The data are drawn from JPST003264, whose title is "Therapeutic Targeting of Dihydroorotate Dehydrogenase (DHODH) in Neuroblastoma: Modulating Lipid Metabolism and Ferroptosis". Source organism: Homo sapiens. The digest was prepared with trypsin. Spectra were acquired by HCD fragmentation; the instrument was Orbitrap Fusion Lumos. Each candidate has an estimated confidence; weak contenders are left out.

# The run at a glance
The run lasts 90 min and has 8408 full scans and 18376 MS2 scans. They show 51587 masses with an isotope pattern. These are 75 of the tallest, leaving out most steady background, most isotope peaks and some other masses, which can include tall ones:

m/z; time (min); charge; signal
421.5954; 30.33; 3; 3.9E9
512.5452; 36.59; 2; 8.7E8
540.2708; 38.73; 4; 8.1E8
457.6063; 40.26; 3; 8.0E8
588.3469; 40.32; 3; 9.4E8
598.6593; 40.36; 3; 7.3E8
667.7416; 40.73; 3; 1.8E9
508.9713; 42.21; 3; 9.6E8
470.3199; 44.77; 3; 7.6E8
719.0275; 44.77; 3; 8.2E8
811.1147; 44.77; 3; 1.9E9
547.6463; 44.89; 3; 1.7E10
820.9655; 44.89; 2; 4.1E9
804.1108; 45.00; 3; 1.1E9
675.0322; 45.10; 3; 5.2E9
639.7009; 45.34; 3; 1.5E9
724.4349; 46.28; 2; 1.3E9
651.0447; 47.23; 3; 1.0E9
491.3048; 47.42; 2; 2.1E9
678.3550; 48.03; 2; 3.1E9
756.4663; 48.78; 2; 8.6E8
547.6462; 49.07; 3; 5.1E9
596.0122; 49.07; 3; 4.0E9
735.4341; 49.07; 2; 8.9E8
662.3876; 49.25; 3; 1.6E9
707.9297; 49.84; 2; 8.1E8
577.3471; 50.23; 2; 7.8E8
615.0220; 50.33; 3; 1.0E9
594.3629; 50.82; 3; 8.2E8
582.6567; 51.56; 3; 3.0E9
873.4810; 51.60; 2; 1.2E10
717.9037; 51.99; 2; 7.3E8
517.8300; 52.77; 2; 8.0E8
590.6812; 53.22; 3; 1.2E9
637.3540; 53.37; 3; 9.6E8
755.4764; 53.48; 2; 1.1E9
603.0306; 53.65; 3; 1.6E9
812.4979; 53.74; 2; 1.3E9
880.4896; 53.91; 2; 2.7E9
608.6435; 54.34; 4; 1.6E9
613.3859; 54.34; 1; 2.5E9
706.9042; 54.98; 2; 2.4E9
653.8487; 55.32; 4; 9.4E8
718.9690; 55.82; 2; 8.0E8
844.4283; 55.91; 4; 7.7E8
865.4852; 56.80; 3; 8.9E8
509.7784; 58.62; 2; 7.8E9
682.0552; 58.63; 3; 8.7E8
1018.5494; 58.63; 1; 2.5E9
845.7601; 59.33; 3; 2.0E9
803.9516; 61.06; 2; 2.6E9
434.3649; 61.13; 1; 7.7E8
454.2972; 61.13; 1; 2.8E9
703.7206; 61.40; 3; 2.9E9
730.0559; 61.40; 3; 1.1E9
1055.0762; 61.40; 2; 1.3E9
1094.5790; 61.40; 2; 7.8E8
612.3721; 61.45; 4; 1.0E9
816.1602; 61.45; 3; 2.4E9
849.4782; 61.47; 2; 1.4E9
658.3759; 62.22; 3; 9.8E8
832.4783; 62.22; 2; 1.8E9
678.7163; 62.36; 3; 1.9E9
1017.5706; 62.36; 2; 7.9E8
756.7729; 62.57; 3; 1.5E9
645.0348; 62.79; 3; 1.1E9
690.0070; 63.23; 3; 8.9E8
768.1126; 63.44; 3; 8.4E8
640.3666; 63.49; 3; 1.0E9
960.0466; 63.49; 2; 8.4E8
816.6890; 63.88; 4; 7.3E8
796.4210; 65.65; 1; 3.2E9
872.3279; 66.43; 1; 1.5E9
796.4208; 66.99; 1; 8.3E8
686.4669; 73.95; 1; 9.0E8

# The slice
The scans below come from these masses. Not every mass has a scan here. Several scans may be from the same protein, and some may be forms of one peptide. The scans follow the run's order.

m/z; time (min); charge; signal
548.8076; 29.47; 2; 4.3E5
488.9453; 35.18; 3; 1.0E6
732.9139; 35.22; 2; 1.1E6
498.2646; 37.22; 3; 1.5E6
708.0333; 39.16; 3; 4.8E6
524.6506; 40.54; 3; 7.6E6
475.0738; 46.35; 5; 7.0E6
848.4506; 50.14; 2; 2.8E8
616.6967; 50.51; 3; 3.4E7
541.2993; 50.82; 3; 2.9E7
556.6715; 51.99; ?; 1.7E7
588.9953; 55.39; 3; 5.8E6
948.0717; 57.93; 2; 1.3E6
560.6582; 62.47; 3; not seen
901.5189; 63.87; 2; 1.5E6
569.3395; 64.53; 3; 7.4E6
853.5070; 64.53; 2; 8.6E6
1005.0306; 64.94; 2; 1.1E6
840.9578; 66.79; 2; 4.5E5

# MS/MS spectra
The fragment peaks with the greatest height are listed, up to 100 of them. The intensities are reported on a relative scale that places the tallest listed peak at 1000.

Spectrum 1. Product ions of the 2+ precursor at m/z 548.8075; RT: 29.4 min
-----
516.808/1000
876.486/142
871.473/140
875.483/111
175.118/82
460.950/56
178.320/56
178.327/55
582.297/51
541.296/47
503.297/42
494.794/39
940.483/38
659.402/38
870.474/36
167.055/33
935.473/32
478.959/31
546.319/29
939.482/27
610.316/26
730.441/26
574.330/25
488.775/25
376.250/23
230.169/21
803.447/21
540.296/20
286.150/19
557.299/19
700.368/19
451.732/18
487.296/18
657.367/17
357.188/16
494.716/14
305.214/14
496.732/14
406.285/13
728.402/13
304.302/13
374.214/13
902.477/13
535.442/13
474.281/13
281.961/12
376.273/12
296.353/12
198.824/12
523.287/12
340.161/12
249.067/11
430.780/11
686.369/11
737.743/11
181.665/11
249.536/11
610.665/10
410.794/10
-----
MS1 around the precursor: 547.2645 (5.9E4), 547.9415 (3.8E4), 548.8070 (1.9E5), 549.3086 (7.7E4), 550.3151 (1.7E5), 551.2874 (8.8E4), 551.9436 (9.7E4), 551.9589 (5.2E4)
Proposed peptide: [TMTpro]-AM[Oxidation]SIAQR
Match probability: 90%
From: Condensin complex subunit 3 (NCAPG, Q9BPX3)
Interpreted peaks:
516.808  precursor-64^2
175.118  y1
659.402  b4-64
546.319  b3-64
610.316  b3
730.441  b5-64
574.330  y5
376.250  b1
540.296  precursor-17^2
286.150  y2-17
557.299  y5-17
487.296  y4
657.367  y6-64
357.188  y3-17
305.214  cleaved tag
374.214  y3
523.287  b2

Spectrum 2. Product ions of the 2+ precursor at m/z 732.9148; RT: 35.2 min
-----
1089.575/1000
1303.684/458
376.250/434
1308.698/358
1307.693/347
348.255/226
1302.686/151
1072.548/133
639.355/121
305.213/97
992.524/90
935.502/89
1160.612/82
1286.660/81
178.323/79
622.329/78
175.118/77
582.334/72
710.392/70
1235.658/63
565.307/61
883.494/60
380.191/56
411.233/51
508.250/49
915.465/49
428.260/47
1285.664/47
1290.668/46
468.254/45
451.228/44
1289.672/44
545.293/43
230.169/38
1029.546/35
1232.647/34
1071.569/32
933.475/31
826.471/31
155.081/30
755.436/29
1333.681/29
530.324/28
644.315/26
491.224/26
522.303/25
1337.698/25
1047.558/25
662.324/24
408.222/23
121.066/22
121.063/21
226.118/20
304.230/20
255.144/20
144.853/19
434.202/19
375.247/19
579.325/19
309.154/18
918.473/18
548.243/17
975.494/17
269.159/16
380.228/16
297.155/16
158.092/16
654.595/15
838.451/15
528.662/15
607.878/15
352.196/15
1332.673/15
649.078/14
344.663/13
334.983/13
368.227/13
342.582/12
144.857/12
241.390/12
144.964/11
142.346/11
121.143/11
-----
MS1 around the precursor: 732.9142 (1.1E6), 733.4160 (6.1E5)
Proposed peptide: [TMTpro]-APGPQAGPGPGVR
Match probability: 99%
From: Wolframin (WFS1, O76024)
Interpreted peaks:
1089.575  y12
376.250  b1
348.255  a1
1072.548  y12-17
639.355  y7
305.213  cleaved tag
992.524  y11
935.502  y10
622.329  y7-17
175.118  y1
582.334  y6
710.392  y8
565.307  y6-17
883.494  b7
380.191  int(PGPQ)
411.233  y4-17
508.250  int(PGPQAG)
428.260  y4
468.254  y10^2
451.228  int(PGPQA)
545.293  y12^2
826.471  b6
155.081  int(PG)
755.436  b5
530.324  b3
408.222  int(PGPGV)
226.118  int(PQ)
309.154  int(GPGP)
918.473  y10-17
975.494  y11-17
297.155  int(PQA)
158.092  y1-17
838.451  y9

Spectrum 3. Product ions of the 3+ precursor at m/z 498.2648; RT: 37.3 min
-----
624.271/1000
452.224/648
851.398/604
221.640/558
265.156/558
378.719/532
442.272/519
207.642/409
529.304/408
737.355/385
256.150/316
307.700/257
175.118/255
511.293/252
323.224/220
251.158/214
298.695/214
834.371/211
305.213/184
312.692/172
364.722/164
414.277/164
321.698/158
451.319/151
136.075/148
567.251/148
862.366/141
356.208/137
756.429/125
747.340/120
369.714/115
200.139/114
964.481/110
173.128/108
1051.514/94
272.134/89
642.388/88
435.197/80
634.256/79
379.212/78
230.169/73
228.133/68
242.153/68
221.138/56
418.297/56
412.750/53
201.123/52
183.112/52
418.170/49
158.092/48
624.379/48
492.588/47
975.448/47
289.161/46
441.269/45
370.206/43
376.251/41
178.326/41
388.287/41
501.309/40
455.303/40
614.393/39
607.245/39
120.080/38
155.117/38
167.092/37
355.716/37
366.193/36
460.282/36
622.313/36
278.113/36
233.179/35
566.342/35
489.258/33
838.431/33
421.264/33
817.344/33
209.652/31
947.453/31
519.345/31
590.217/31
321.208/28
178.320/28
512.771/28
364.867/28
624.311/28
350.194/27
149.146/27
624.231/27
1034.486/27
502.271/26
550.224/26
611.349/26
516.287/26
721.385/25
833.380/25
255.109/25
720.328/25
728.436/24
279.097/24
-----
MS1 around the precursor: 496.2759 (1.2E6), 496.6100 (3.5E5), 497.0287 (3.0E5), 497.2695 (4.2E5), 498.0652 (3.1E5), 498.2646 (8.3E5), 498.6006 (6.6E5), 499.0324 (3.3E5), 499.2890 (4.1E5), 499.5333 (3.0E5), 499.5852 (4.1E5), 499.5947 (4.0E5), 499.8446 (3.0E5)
Proposed peptide: [TMTpro]-HSLNIGDYNR
Match probability: 99%
From: Trinucleotide repeat-containing gene 6A protein (TNRC6A, Q8NDV7)
Interpreted peaks:
624.271  y5
452.224  y3
851.398  y7
221.640  b1^2
265.156  b2^2
378.719  b4^2
442.272  b1
529.304  b2
737.355  y6
256.150  b2-18^2
175.118  y1
511.293  b2-18
834.371  y7-17
305.213  cleaved tag
312.692  b3-18^2
414.277  a1
321.698  b3^2
136.075  imm(Y)
567.251  y4
756.429  b4
369.714  b4-18^2
200.139  int(LN-28)
964.481  y8
173.128  int(SL-28)
1051.514  y9
272.134  y2-17
642.388  b3
435.197  y3-17
228.133  int(LN)
201.123  int(SL)
183.112  int(SL-18)
158.092  y1-17
624.379  b3-18
492.588  precursor-17^3
289.161  y2
370.206  b4-17^2
501.309  a2
614.393  a3
607.245  y5-17
278.113  int(YN)
947.453  y8-17
512.771  b7-17^2
1034.486  y9-17
550.224  y4-17
833.380  y7-18
720.328  y6-17
728.436  a4
279.097  int(DY)

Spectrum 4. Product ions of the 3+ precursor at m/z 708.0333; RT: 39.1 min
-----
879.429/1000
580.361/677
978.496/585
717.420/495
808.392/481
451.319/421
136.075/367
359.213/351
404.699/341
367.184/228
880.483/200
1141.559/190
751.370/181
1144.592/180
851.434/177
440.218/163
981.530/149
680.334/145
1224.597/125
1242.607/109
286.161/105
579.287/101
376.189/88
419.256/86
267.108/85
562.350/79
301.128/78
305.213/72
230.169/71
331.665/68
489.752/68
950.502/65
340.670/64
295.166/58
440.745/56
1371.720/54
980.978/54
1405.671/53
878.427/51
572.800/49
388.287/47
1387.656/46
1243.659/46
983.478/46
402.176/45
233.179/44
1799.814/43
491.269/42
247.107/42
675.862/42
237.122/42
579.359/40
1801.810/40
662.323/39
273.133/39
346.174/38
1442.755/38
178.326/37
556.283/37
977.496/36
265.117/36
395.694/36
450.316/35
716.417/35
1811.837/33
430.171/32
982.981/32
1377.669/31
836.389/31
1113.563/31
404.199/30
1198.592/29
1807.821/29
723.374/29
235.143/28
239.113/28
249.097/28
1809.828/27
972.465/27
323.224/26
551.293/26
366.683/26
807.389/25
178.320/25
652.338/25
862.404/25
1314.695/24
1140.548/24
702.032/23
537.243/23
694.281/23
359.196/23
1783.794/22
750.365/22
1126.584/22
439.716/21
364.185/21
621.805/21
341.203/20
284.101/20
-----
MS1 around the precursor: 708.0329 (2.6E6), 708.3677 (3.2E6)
Proposed peptide: [TMTpro]-NC[Carbamidomethyl]TAGAVYTYHEK[TMTpro]
Match probability: 99%
From: Nitric oxide synthase-interacting protein (NOSIP, Q9Y314)
Interpreted peaks:
879.429  b6
580.361  y2
978.496  b7
717.420  y3
808.392  b5
451.319  y1
136.075  imm(Y)
359.213  y3^2
880.483  y4
1141.559  b8
751.370  b4
1144.592  y6
851.434  a6
981.530  y5
680.334  b3
1224.597  b9-18
1242.607  b9
579.287  b2
419.256  b1
267.108  int(HE)
562.350  y2-18
301.128  int(YH)
305.213  cleaved tag
950.502  a7
440.745  y4^2
1371.720  y9
1405.671  b10
572.800  y6^2
1387.656  b10-18
1243.659  y7
402.176  int(TYH)
491.269  y5^2
247.107  int(YT-18)
237.122  int(YT-28)
662.323  b3-18
273.133  int(YH-28)
346.174  int(VYT-18)
1442.755  y10
265.117  int(YT)
430.171  int(YHE)
1377.669  a10
836.389  b12^2
1113.563  a8
723.374  a4
239.113  int(HE-28)
249.097  int(HE-18)
551.293  a2
652.338  a3
862.404  b6-17
1314.695  y8
702.032  precursor-18^3
1126.584  y6-18
364.185  int(VYT)

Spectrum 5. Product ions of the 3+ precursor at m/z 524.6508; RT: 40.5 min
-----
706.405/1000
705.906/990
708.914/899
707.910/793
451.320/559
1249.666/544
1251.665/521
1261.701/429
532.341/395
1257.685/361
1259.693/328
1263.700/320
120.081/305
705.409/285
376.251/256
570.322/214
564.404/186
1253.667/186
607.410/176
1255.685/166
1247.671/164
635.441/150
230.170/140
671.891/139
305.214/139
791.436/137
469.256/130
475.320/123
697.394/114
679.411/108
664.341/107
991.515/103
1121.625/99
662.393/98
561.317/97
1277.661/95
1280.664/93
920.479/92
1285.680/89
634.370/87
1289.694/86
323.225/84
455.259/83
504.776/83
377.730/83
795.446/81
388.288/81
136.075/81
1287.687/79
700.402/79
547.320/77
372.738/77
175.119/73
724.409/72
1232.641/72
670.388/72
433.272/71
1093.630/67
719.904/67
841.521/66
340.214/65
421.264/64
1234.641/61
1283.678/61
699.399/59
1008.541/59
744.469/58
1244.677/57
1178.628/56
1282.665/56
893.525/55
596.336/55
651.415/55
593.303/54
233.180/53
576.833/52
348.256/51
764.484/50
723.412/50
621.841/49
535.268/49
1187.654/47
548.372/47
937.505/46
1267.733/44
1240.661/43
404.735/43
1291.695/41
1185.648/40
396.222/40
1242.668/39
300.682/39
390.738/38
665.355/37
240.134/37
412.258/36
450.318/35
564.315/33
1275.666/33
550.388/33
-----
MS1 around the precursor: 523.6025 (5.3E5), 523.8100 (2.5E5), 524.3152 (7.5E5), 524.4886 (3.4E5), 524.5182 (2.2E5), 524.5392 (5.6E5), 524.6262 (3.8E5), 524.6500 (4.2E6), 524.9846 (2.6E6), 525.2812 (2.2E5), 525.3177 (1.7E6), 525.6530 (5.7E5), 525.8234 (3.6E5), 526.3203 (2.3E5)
Proposed peptide: [TMTpro]-AFREEAIK[TMTpro]
Match probability: 99%
From: X-ray repair cross-complementing protein 5 (XRCC5, P13010)
Interpreted peaks:
451.320  y1
120.081  imm(F)
376.251  b1
564.404  y2
635.441  y3
305.214  cleaved tag
791.436  b4-17
469.256  b5^2
991.515  b6-17
1121.625  b7
662.393  b3-17
561.317  b7^2
920.479  b5-17
504.776  b6^2
1093.630  a7
340.214  b3^2
1008.541  b6
893.525  y5
348.256  a1
764.484  y4
937.505  b5
404.735  b4^2
396.222  b4-17^2

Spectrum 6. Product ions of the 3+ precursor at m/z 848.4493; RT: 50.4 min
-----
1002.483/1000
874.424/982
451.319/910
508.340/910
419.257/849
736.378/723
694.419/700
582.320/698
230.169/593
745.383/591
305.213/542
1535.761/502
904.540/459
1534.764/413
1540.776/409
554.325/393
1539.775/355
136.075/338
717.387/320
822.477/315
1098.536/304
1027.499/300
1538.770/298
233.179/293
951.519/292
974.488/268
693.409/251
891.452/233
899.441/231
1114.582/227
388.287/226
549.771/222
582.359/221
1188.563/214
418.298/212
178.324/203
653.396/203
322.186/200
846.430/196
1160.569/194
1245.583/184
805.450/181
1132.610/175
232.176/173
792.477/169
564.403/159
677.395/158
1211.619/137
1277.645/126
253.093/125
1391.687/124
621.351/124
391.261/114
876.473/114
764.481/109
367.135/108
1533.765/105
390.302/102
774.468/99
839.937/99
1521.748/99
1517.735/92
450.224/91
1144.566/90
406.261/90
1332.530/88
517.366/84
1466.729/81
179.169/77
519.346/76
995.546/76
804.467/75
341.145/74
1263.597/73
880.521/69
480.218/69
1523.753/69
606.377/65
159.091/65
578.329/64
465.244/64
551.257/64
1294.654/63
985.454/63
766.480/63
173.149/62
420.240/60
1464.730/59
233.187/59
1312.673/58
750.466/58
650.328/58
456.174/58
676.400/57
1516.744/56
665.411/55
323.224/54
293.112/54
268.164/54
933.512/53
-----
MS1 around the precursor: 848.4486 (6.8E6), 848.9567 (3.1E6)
Proposed peptide: [TMTpro]-TSQDYQALTVHDNLAMK[TMTpro]
Match probability: 99%
From: Condensin complex subunit 3 (NCAPG, Q9BPX3)
Interpreted peaks:
451.319  y1
736.378  b4
305.213  cleaved tag
136.075  imm(Y)
1098.536  b7
1027.499  b6
899.441  b5
582.359  y2
653.396  y3
1132.610  y7
1211.619  b8
621.351  b3
406.261  b1
995.546  y6
880.521  y5
1294.654  b9-18
766.480  y4
1312.673  b9
Another precursor seems to contribute: [TMTpro]-NYYEQWGK[TMTpro], charge 2, m/z 848.45; its peaks: y2 508.340, b2 582.320, y3 694.419, b3 745.383, y4 822.477, b4 874.424, y5 951.519, b5 1002.483, y6 1114.582, b6 1188.563, b7 1245.583, y7 1277.645

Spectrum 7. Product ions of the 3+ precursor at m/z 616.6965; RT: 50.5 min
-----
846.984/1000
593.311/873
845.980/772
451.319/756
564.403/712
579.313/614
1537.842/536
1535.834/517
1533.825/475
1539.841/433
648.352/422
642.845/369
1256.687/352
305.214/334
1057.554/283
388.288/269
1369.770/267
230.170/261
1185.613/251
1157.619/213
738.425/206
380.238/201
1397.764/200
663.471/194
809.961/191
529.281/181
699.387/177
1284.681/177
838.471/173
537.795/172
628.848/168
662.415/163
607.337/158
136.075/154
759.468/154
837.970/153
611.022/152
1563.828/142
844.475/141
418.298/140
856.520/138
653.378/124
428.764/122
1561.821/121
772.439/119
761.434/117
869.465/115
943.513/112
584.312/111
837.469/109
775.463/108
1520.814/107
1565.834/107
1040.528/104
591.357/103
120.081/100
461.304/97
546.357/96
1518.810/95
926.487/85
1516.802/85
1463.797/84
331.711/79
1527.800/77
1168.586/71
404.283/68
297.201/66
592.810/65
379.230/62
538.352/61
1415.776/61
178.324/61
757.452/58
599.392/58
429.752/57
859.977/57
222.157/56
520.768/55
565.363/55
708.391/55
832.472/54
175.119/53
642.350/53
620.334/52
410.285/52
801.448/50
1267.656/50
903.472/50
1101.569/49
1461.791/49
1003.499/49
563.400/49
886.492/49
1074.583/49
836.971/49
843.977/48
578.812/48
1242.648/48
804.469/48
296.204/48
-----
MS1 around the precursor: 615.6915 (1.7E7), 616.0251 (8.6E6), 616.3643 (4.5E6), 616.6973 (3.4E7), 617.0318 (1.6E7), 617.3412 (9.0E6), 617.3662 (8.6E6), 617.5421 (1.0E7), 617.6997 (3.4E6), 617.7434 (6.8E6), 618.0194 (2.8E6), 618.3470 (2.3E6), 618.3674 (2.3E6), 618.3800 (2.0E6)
Proposed peptide: [TMTpro]-RFFMGNQVLK[TMTpro]
Match probability: 99%
From: X-ray repair cross-complementing protein 5 (XRCC5, P13010)
Interpreted peaks:
593.311  b7^2
451.319  y1
564.403  y2
642.845  b8^2
1256.687  a8
305.214  cleaved tag
1057.554  b6
1369.770  a9
1185.613  b7
1157.619  a7
738.425  b3-17
1397.764  b9
663.471  y3
529.281  b6^2
699.387  b9^2
1284.681  b8
611.022  precursor-17^3
869.465  b4-17
943.513  b5
1040.528  b6-17
591.357  b2-17
120.081  imm(F)
926.487  b5-17
1168.586  b7-17
520.768  b6-17^2
1267.656  b8-17
886.492  b4

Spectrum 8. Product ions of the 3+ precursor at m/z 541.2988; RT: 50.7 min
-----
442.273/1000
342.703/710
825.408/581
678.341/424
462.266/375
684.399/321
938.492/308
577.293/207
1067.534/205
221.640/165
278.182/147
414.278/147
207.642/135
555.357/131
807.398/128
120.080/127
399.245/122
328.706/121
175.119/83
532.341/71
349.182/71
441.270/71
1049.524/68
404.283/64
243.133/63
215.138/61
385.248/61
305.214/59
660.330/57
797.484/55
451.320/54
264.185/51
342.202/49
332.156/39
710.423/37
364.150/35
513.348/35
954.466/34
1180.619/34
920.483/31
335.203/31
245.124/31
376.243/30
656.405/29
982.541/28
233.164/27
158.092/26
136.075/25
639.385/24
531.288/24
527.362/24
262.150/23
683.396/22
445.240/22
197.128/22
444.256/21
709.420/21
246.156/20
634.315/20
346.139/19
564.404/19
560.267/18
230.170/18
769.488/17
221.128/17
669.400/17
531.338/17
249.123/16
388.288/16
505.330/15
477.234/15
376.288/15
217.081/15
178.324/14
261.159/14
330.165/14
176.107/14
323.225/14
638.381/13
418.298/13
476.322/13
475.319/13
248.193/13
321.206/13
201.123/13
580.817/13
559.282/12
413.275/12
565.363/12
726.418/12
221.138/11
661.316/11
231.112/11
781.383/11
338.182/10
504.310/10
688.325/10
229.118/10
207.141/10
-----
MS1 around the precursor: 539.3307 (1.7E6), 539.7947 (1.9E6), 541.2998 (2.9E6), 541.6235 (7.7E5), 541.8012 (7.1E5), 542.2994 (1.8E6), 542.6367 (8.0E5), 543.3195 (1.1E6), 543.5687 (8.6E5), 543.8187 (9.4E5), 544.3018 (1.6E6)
Proposed peptide: [TMTpro]-HIEIFTDLSSR
Match probability: 99%
From: X-ray repair cross-complementing protein 5 (XRCC5, P13010)
Interpreted peaks:
442.273  b1
342.703  b3^2
825.408  y7
678.341  y6
462.266  y4
684.399  b3
938.492  y8
577.293  y5
1067.534  y9
221.640  b1^2
278.182  b2^2
414.278  a1
555.357  b2
807.398  y7-18
120.080  imm(F)
399.245  b4^2
175.119  y1
349.182  y3
1049.524  y9-18
243.133  int(IE)
215.138  int(IE-28)
305.214  cleaved tag
660.330  y6-18
797.484  b4
332.156  y3-17
364.150  int(FTD)
1180.619  y10
920.483  y8-18
245.124  y2-17
656.405  a3
233.164  int(IF-28)
158.092  y1-17
527.362  a2
262.150  y2
445.240  y4-17
444.256  y4-18
346.139  int(FTD-18)
560.267  y5-17
769.488  a4
221.128  int(FT-28)
249.123  int(FT)
477.234  int(IFTD)
217.081  int(TD)
261.159  int(IF)
330.165  int(TDL)
201.123  int(LS)
580.817  b7^2
559.282  y5-18
661.316  y6-17
231.112  int(FT-18)
229.118  int(DL)

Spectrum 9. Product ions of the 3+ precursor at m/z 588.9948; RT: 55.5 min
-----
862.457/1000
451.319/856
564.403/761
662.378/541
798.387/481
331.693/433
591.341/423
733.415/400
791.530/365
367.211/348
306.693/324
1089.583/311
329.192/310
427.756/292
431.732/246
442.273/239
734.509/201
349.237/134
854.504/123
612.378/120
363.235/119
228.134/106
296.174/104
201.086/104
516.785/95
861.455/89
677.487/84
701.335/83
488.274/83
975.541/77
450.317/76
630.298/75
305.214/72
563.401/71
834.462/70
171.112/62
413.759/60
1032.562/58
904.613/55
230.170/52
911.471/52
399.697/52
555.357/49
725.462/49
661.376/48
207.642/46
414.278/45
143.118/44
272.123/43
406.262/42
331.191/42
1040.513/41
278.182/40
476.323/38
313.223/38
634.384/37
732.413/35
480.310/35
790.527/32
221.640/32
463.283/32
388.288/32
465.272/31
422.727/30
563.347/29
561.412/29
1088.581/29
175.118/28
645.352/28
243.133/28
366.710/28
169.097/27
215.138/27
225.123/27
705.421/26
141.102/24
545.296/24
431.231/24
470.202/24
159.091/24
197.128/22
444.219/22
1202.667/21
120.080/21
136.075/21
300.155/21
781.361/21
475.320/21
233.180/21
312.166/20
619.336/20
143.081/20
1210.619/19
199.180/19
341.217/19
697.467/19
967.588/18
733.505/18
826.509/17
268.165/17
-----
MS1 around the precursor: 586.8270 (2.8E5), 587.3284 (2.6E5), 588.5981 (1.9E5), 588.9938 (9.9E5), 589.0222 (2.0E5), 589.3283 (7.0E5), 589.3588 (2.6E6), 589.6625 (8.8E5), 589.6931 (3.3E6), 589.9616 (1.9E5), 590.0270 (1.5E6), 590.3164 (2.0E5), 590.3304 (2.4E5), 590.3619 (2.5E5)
Proposed peptide: [TMTpro]-HLGLEIPAWDGPR
Match probability: 99%
From: NAD-dependent protein deacylase sirtuin-6 (SIRT6, Q8N6T7)
Interpreted peaks:
798.387  y7
306.693  b3^2
329.192  y3
427.756  b5^2
442.273  b1
854.504  b5
612.378  b3
363.235  b4^2
701.335  y6
630.298  y5
305.214  cleaved tag
911.471  y8
399.697  y7^2
555.357  b2
725.462  b4
661.376  b9^2
414.278  a1
1040.513  y9
278.182  b2^2
221.640  b1^2
175.118  y1
470.202  int(PAWD)
159.091  imm(W)
444.219  y4
300.155  int(GLE)
781.361  y7-17
312.166  y3-17
1210.619  y11
697.467  a4
967.588  b6
826.509  a5
Another precursor seems to contribute: [TMTpro]-TGQAAELGGLLK[TMTpro], charge 3, m/z 589.36; its peaks: y1 451.319, b2 463.283, y2 564.403, b3 591.341, b4 662.378, y3 677.487, b5 733.415, y4 734.509, y5 791.530, b6 862.457, y6 904.613, b7 975.541, b8 1032.562, b9 1089.583, b10 1202.667

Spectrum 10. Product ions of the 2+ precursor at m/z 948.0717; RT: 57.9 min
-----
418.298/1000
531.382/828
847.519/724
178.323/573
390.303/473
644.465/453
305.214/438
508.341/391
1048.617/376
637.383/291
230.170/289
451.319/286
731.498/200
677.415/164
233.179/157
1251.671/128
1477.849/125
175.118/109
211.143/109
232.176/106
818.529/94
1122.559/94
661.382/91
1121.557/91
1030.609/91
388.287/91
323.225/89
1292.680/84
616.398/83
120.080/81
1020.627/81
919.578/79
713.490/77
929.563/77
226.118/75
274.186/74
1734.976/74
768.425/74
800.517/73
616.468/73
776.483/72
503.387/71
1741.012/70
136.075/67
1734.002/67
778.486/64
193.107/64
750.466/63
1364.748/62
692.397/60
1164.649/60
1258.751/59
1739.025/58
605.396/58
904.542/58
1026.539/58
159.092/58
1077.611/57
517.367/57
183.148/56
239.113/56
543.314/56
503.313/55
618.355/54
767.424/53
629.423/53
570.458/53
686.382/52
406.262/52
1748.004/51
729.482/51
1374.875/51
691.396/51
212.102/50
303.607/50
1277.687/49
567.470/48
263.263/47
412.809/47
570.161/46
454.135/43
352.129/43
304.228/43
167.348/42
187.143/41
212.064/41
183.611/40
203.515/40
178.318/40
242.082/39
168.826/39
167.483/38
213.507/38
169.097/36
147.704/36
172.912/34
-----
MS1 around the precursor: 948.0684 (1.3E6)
Proposed peptide: [TMTpro]-LLLSSETPIEGK[TMTpro]
Match probability: 99%
From: Adipocyte plasma membrane-associated protein (APMAP, Q9HDC9)
Interpreted peaks:
418.298  b1
531.382  b2
847.519  y5
390.303  a1
644.465  b3
305.214  cleaved tag
508.341  y2
1048.617  b7
637.383  y3
451.319  y1
731.498  b4
1251.671  y9
1477.849  y11
211.143  int(PI)
818.529  b5
1030.609  b7-18
1020.627  a7
713.490  b4-18
929.563  b6-18
800.517  b5-18
616.468  a3
503.387  a2
750.466  y4
1364.748  y10
1164.649  y8
1258.751  b9
1077.611  y7
183.148  int(PI-28)

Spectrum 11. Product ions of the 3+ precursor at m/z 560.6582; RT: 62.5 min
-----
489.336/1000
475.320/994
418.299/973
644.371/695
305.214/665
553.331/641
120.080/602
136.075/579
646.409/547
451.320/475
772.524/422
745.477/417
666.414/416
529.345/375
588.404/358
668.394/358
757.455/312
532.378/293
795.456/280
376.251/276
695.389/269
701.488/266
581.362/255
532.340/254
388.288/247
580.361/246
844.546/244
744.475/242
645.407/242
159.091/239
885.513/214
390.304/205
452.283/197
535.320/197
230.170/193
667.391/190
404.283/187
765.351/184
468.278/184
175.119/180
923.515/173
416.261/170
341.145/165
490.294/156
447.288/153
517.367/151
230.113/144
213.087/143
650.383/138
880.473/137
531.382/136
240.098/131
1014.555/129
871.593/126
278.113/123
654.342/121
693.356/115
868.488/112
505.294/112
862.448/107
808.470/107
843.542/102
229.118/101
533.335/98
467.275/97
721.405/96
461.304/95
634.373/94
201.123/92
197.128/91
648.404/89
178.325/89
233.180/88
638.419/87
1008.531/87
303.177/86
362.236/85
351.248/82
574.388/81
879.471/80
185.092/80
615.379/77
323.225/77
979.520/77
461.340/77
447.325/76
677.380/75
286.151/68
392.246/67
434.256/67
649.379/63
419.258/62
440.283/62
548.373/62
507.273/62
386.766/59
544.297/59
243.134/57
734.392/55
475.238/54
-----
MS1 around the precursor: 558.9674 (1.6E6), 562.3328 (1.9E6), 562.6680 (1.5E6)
Proposed peptide: [TMTpro]-FTIEQIDLLQR
Match probability: 99%
From: Homeobox-containing protein 1 (HMBOX1, Q6NT76)
Interpreted peaks:
644.371  y5
305.214  cleaved tag
553.331  b2
120.080  imm(F)
666.414  b3
529.345  y4
757.455  y6
795.456  b4
885.513  y7
452.283  b1
535.320  b2-18
175.119  y1
923.515  b5
416.261  y3
1014.555  y8
868.488  y7-17
648.404  b3-18
638.419  a3
303.177  y2
286.151  y2-17
434.256  y7-18^2

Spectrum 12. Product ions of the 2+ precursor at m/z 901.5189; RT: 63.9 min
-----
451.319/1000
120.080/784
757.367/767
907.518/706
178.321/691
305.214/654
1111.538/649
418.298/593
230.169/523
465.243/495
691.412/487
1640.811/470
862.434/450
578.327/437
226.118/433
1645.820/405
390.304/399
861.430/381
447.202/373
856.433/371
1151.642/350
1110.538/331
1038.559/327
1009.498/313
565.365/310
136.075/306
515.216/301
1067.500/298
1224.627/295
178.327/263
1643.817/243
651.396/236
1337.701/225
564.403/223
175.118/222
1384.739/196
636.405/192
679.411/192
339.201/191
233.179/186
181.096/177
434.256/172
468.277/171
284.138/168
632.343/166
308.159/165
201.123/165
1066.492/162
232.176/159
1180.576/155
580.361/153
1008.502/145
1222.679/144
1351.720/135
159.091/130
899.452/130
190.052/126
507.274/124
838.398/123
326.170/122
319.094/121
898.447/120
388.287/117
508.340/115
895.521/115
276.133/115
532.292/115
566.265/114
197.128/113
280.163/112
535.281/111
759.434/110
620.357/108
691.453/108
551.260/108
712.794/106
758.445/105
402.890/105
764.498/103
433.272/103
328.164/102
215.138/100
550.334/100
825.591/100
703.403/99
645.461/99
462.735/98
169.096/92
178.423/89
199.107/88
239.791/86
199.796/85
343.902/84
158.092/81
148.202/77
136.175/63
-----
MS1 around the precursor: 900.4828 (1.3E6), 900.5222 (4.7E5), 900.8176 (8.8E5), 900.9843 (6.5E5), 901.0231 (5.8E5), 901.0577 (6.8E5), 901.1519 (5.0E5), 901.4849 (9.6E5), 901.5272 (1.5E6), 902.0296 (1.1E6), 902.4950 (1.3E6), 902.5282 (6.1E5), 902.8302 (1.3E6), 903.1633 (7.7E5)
Proposed peptide: [TMTpro]-IFGGLDMLAEK[TMTpro]
Match probability: 99%
From: Acidic leucine-rich nuclear phosphoprotein 32 family member B (ANP32B, Q92688)
Interpreted peaks:
451.319  y1
120.080  imm(F)
907.518  b6
305.214  cleaved tag
418.298  b1
390.304  a1
1151.642  b8
1038.559  b7
565.365  b2
651.396  y3
1384.739  y10
679.411  b4
580.361  y2
1222.679  b9
1351.720  b10
895.521  y5

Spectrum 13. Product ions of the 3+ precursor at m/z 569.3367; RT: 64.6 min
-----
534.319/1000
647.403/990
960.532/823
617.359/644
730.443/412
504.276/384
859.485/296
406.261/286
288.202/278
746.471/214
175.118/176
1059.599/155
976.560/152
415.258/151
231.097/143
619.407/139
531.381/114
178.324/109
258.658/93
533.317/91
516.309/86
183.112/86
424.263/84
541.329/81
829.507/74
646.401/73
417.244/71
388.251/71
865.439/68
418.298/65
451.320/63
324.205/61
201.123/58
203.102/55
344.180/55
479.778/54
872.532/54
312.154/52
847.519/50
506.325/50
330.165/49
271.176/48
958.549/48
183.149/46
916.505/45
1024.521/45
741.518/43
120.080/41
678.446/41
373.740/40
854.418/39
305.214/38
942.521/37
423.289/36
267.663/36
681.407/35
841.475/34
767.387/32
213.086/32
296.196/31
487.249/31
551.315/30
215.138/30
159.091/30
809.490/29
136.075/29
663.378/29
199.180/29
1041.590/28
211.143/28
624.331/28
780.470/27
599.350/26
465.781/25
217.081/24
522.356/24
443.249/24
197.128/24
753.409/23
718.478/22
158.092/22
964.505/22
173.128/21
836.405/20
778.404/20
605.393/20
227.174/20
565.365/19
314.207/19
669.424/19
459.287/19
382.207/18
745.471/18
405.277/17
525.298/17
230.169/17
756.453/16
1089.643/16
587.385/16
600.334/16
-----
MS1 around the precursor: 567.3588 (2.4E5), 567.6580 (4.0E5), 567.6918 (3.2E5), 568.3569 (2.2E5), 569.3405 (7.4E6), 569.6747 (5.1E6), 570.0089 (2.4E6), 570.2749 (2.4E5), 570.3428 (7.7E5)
Proposed peptide: [TMTpro]-TQIVTEIISEIR
Match probability: 99%
From: Condensin complex subunit 3 (NCAPG, Q9BPX3)
Interpreted peaks:
534.319  b2
647.403  b3
960.532  y8
617.359  y5
730.443  y6
504.276  y4
859.485  y7
406.261  b1
288.202  y2
746.471  b4
175.118  y1
1059.599  y9
976.560  b6
231.097  int(TE)
619.407  a3
516.309  b2-18
183.112  int(VT-18)
829.507  b5-18
417.244  y3
201.123  int(VT)
203.102  int(TE-28)
344.180  int(TEI)
312.154  int(VTE-18)
847.519  b5
506.325  a2
330.165  int(VTE)
271.176  y2-17
958.549  b6-18
305.214  cleaved tag
942.521  y8-18
841.475  y7-18
213.086  int(TE-18)
296.196  int(IVT-18)
487.249  y4-17
199.180  int(II-28)
1041.590  y9-18
599.350  y5-18
217.081  int(SE)
443.249  int(IVTE)
718.478  a4
158.092  y1-17
173.128  int(VT-28)
227.174  int(II)
314.207  int(IVT)
1089.643  b7
600.334  y5-17

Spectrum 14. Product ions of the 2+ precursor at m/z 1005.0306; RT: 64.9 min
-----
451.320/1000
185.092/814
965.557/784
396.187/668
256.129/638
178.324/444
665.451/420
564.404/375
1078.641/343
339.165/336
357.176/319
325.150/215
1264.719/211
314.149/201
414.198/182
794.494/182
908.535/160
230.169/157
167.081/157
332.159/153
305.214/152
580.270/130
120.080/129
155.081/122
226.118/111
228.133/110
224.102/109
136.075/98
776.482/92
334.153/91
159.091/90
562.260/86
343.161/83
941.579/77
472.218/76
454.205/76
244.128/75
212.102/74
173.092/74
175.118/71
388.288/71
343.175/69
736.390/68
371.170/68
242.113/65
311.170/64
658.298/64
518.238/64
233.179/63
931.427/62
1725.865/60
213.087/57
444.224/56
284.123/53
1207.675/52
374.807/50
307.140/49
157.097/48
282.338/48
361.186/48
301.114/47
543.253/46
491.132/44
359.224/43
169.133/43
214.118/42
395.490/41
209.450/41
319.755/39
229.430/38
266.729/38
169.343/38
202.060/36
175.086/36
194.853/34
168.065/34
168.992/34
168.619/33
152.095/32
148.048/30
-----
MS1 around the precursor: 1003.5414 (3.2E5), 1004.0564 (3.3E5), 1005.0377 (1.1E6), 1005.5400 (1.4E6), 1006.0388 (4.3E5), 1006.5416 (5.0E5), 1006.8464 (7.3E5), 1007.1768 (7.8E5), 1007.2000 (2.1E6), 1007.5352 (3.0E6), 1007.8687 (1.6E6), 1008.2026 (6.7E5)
Proposed peptide: [Acetyl]-AAATGPSFWLGNETLK[TMTpro]
Match probability: 99%
From: Xaa-Pro dipeptidase (PEPD, P12955)
Interpreted peaks:
451.320  y1
185.092  b2
965.557  y6
396.187  b5-18
256.129  b3
665.451  y3
564.404  y2
1078.641  y7
339.165  b4-18
357.176  b4
1264.719  y8
314.149  int(PSF-18)
414.198  b5
794.494  y4
908.535  y5
167.081  b2-18
332.159  int(PSF)
305.214  cleaved tag
580.270  b7-18
120.080  imm(F)
155.081  int(GP)
226.118  int(AAT-18)
228.133  a3
224.102  int(GPS-18)
776.482  y4-18
334.153  int(FW)
159.091  imm(W)
343.161  int(TGPS)
244.128  int(AAT)
173.092  int(AT)
242.113  int(GPS)
518.238  int(PSFW)
931.427  b9
157.097  a2
301.114  int(GNE)

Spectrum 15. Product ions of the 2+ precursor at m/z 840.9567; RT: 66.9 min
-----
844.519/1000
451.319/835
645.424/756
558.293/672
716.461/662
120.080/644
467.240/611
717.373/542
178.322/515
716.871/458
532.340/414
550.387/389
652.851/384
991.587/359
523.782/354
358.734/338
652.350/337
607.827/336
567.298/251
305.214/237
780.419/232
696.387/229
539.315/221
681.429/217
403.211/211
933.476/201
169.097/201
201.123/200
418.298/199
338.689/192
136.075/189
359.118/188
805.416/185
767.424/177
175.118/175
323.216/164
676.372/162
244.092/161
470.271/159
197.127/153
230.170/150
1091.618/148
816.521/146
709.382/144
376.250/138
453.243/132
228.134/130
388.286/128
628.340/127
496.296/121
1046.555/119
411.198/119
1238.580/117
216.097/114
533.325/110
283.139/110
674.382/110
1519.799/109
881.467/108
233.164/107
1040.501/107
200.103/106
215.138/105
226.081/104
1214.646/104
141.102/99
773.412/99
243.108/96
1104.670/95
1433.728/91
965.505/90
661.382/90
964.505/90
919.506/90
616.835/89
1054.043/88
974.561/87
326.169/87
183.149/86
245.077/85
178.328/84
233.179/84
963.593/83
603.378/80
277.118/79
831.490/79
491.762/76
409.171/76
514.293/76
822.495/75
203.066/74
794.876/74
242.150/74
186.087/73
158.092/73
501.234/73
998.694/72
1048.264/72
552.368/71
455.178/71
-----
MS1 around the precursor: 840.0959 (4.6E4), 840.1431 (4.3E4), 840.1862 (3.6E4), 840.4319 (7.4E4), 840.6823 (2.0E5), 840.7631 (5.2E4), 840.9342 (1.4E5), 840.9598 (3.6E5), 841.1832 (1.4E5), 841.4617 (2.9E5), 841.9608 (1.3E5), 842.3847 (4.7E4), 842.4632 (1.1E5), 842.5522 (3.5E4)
Proposed peptide: [TMTpro]-LNLAQFLNEDLS
Match probability: 98%
From: Condensin complex subunit 3 (NCAPG, Q9BPX3)
Interpreted peaks:
844.519  b5
645.424  b3
716.461  b4
120.080  imm(F)
532.340  b2
991.587  b6
305.214  cleaved tag
201.123  y2-18
418.298  b1
359.118  int(NED)
816.521  a5
1104.670  b7
974.561  b6-17
963.593  a6

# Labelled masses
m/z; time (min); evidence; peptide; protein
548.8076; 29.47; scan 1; [TMTpro]-AM[Oxidation]SIAQR; NCAPG
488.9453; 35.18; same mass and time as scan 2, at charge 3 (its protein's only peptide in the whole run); [TMTpro]-APGPQAGPGPGVR; WFS1 (rests on one peptide)
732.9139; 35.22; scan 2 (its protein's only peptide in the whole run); [TMTpro]-APGPQAGPGPGVR; WFS1 (rests on one peptide)
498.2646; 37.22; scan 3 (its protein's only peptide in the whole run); [TMTpro]-HSLNIGDYNR; TNRC6A (rests on one peptide)
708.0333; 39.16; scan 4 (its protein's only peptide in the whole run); [TMTpro]-NC[Carbamidomethyl]TAGAVYTYHEK[TMTpro]; NOSIP (rests on one peptide)
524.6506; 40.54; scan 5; [TMTpro]-AFREEAIK[TMTpro]; XRCC5
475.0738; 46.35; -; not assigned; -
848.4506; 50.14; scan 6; [TMTpro]-TSQDYQALTVHDNLAMK[TMTpro]; NCAPG
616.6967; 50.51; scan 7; [TMTpro]-RFFMGNQVLK[TMTpro]; XRCC5
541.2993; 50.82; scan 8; [TMTpro]-HIEIFTDLSSR; XRCC5
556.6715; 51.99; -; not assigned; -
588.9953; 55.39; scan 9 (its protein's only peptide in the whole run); [TMTpro]-HLGLEIPAWDGPR; SIRT6 (rests on one peptide)
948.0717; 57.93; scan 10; [TMTpro]-LLLSSETPIEGK[TMTpro]; APMAP
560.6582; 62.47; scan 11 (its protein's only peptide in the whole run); [TMTpro]-FTIEQIDLLQR; HMBOX1 (rests on one peptide)
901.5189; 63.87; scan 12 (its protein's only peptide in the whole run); [TMTpro]-IFGGLDMLAEK[TMTpro]; ANP32B (rests on one peptide)
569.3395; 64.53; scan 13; [TMTpro]-TQIVTEIISEIR; NCAPG
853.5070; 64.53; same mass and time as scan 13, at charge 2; [TMTpro]-TQIVTEIISEIR; NCAPG
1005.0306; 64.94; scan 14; [Acetyl]-AAATGPSFWLGNETLK[TMTpro]; PEPD
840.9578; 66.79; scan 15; [TMTpro]-LNLAQFLNEDLS; NCAPG

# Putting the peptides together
- Scans 1, 6, 13 and 15: 4 peptides of Condensin complex subunit 3 (NCAPG, Q9BPX3). These scans cover residues 240-246, 459-470, 817-833 and 1004-1015 of its 1015 residues.
- Scans 5, 7 and 8: 3 peptides of X-ray repair cross-complementing protein 5 (XRCC5, P13010). These scans cover residues 131-141, 354-363 and 641-648 of its 732 residues.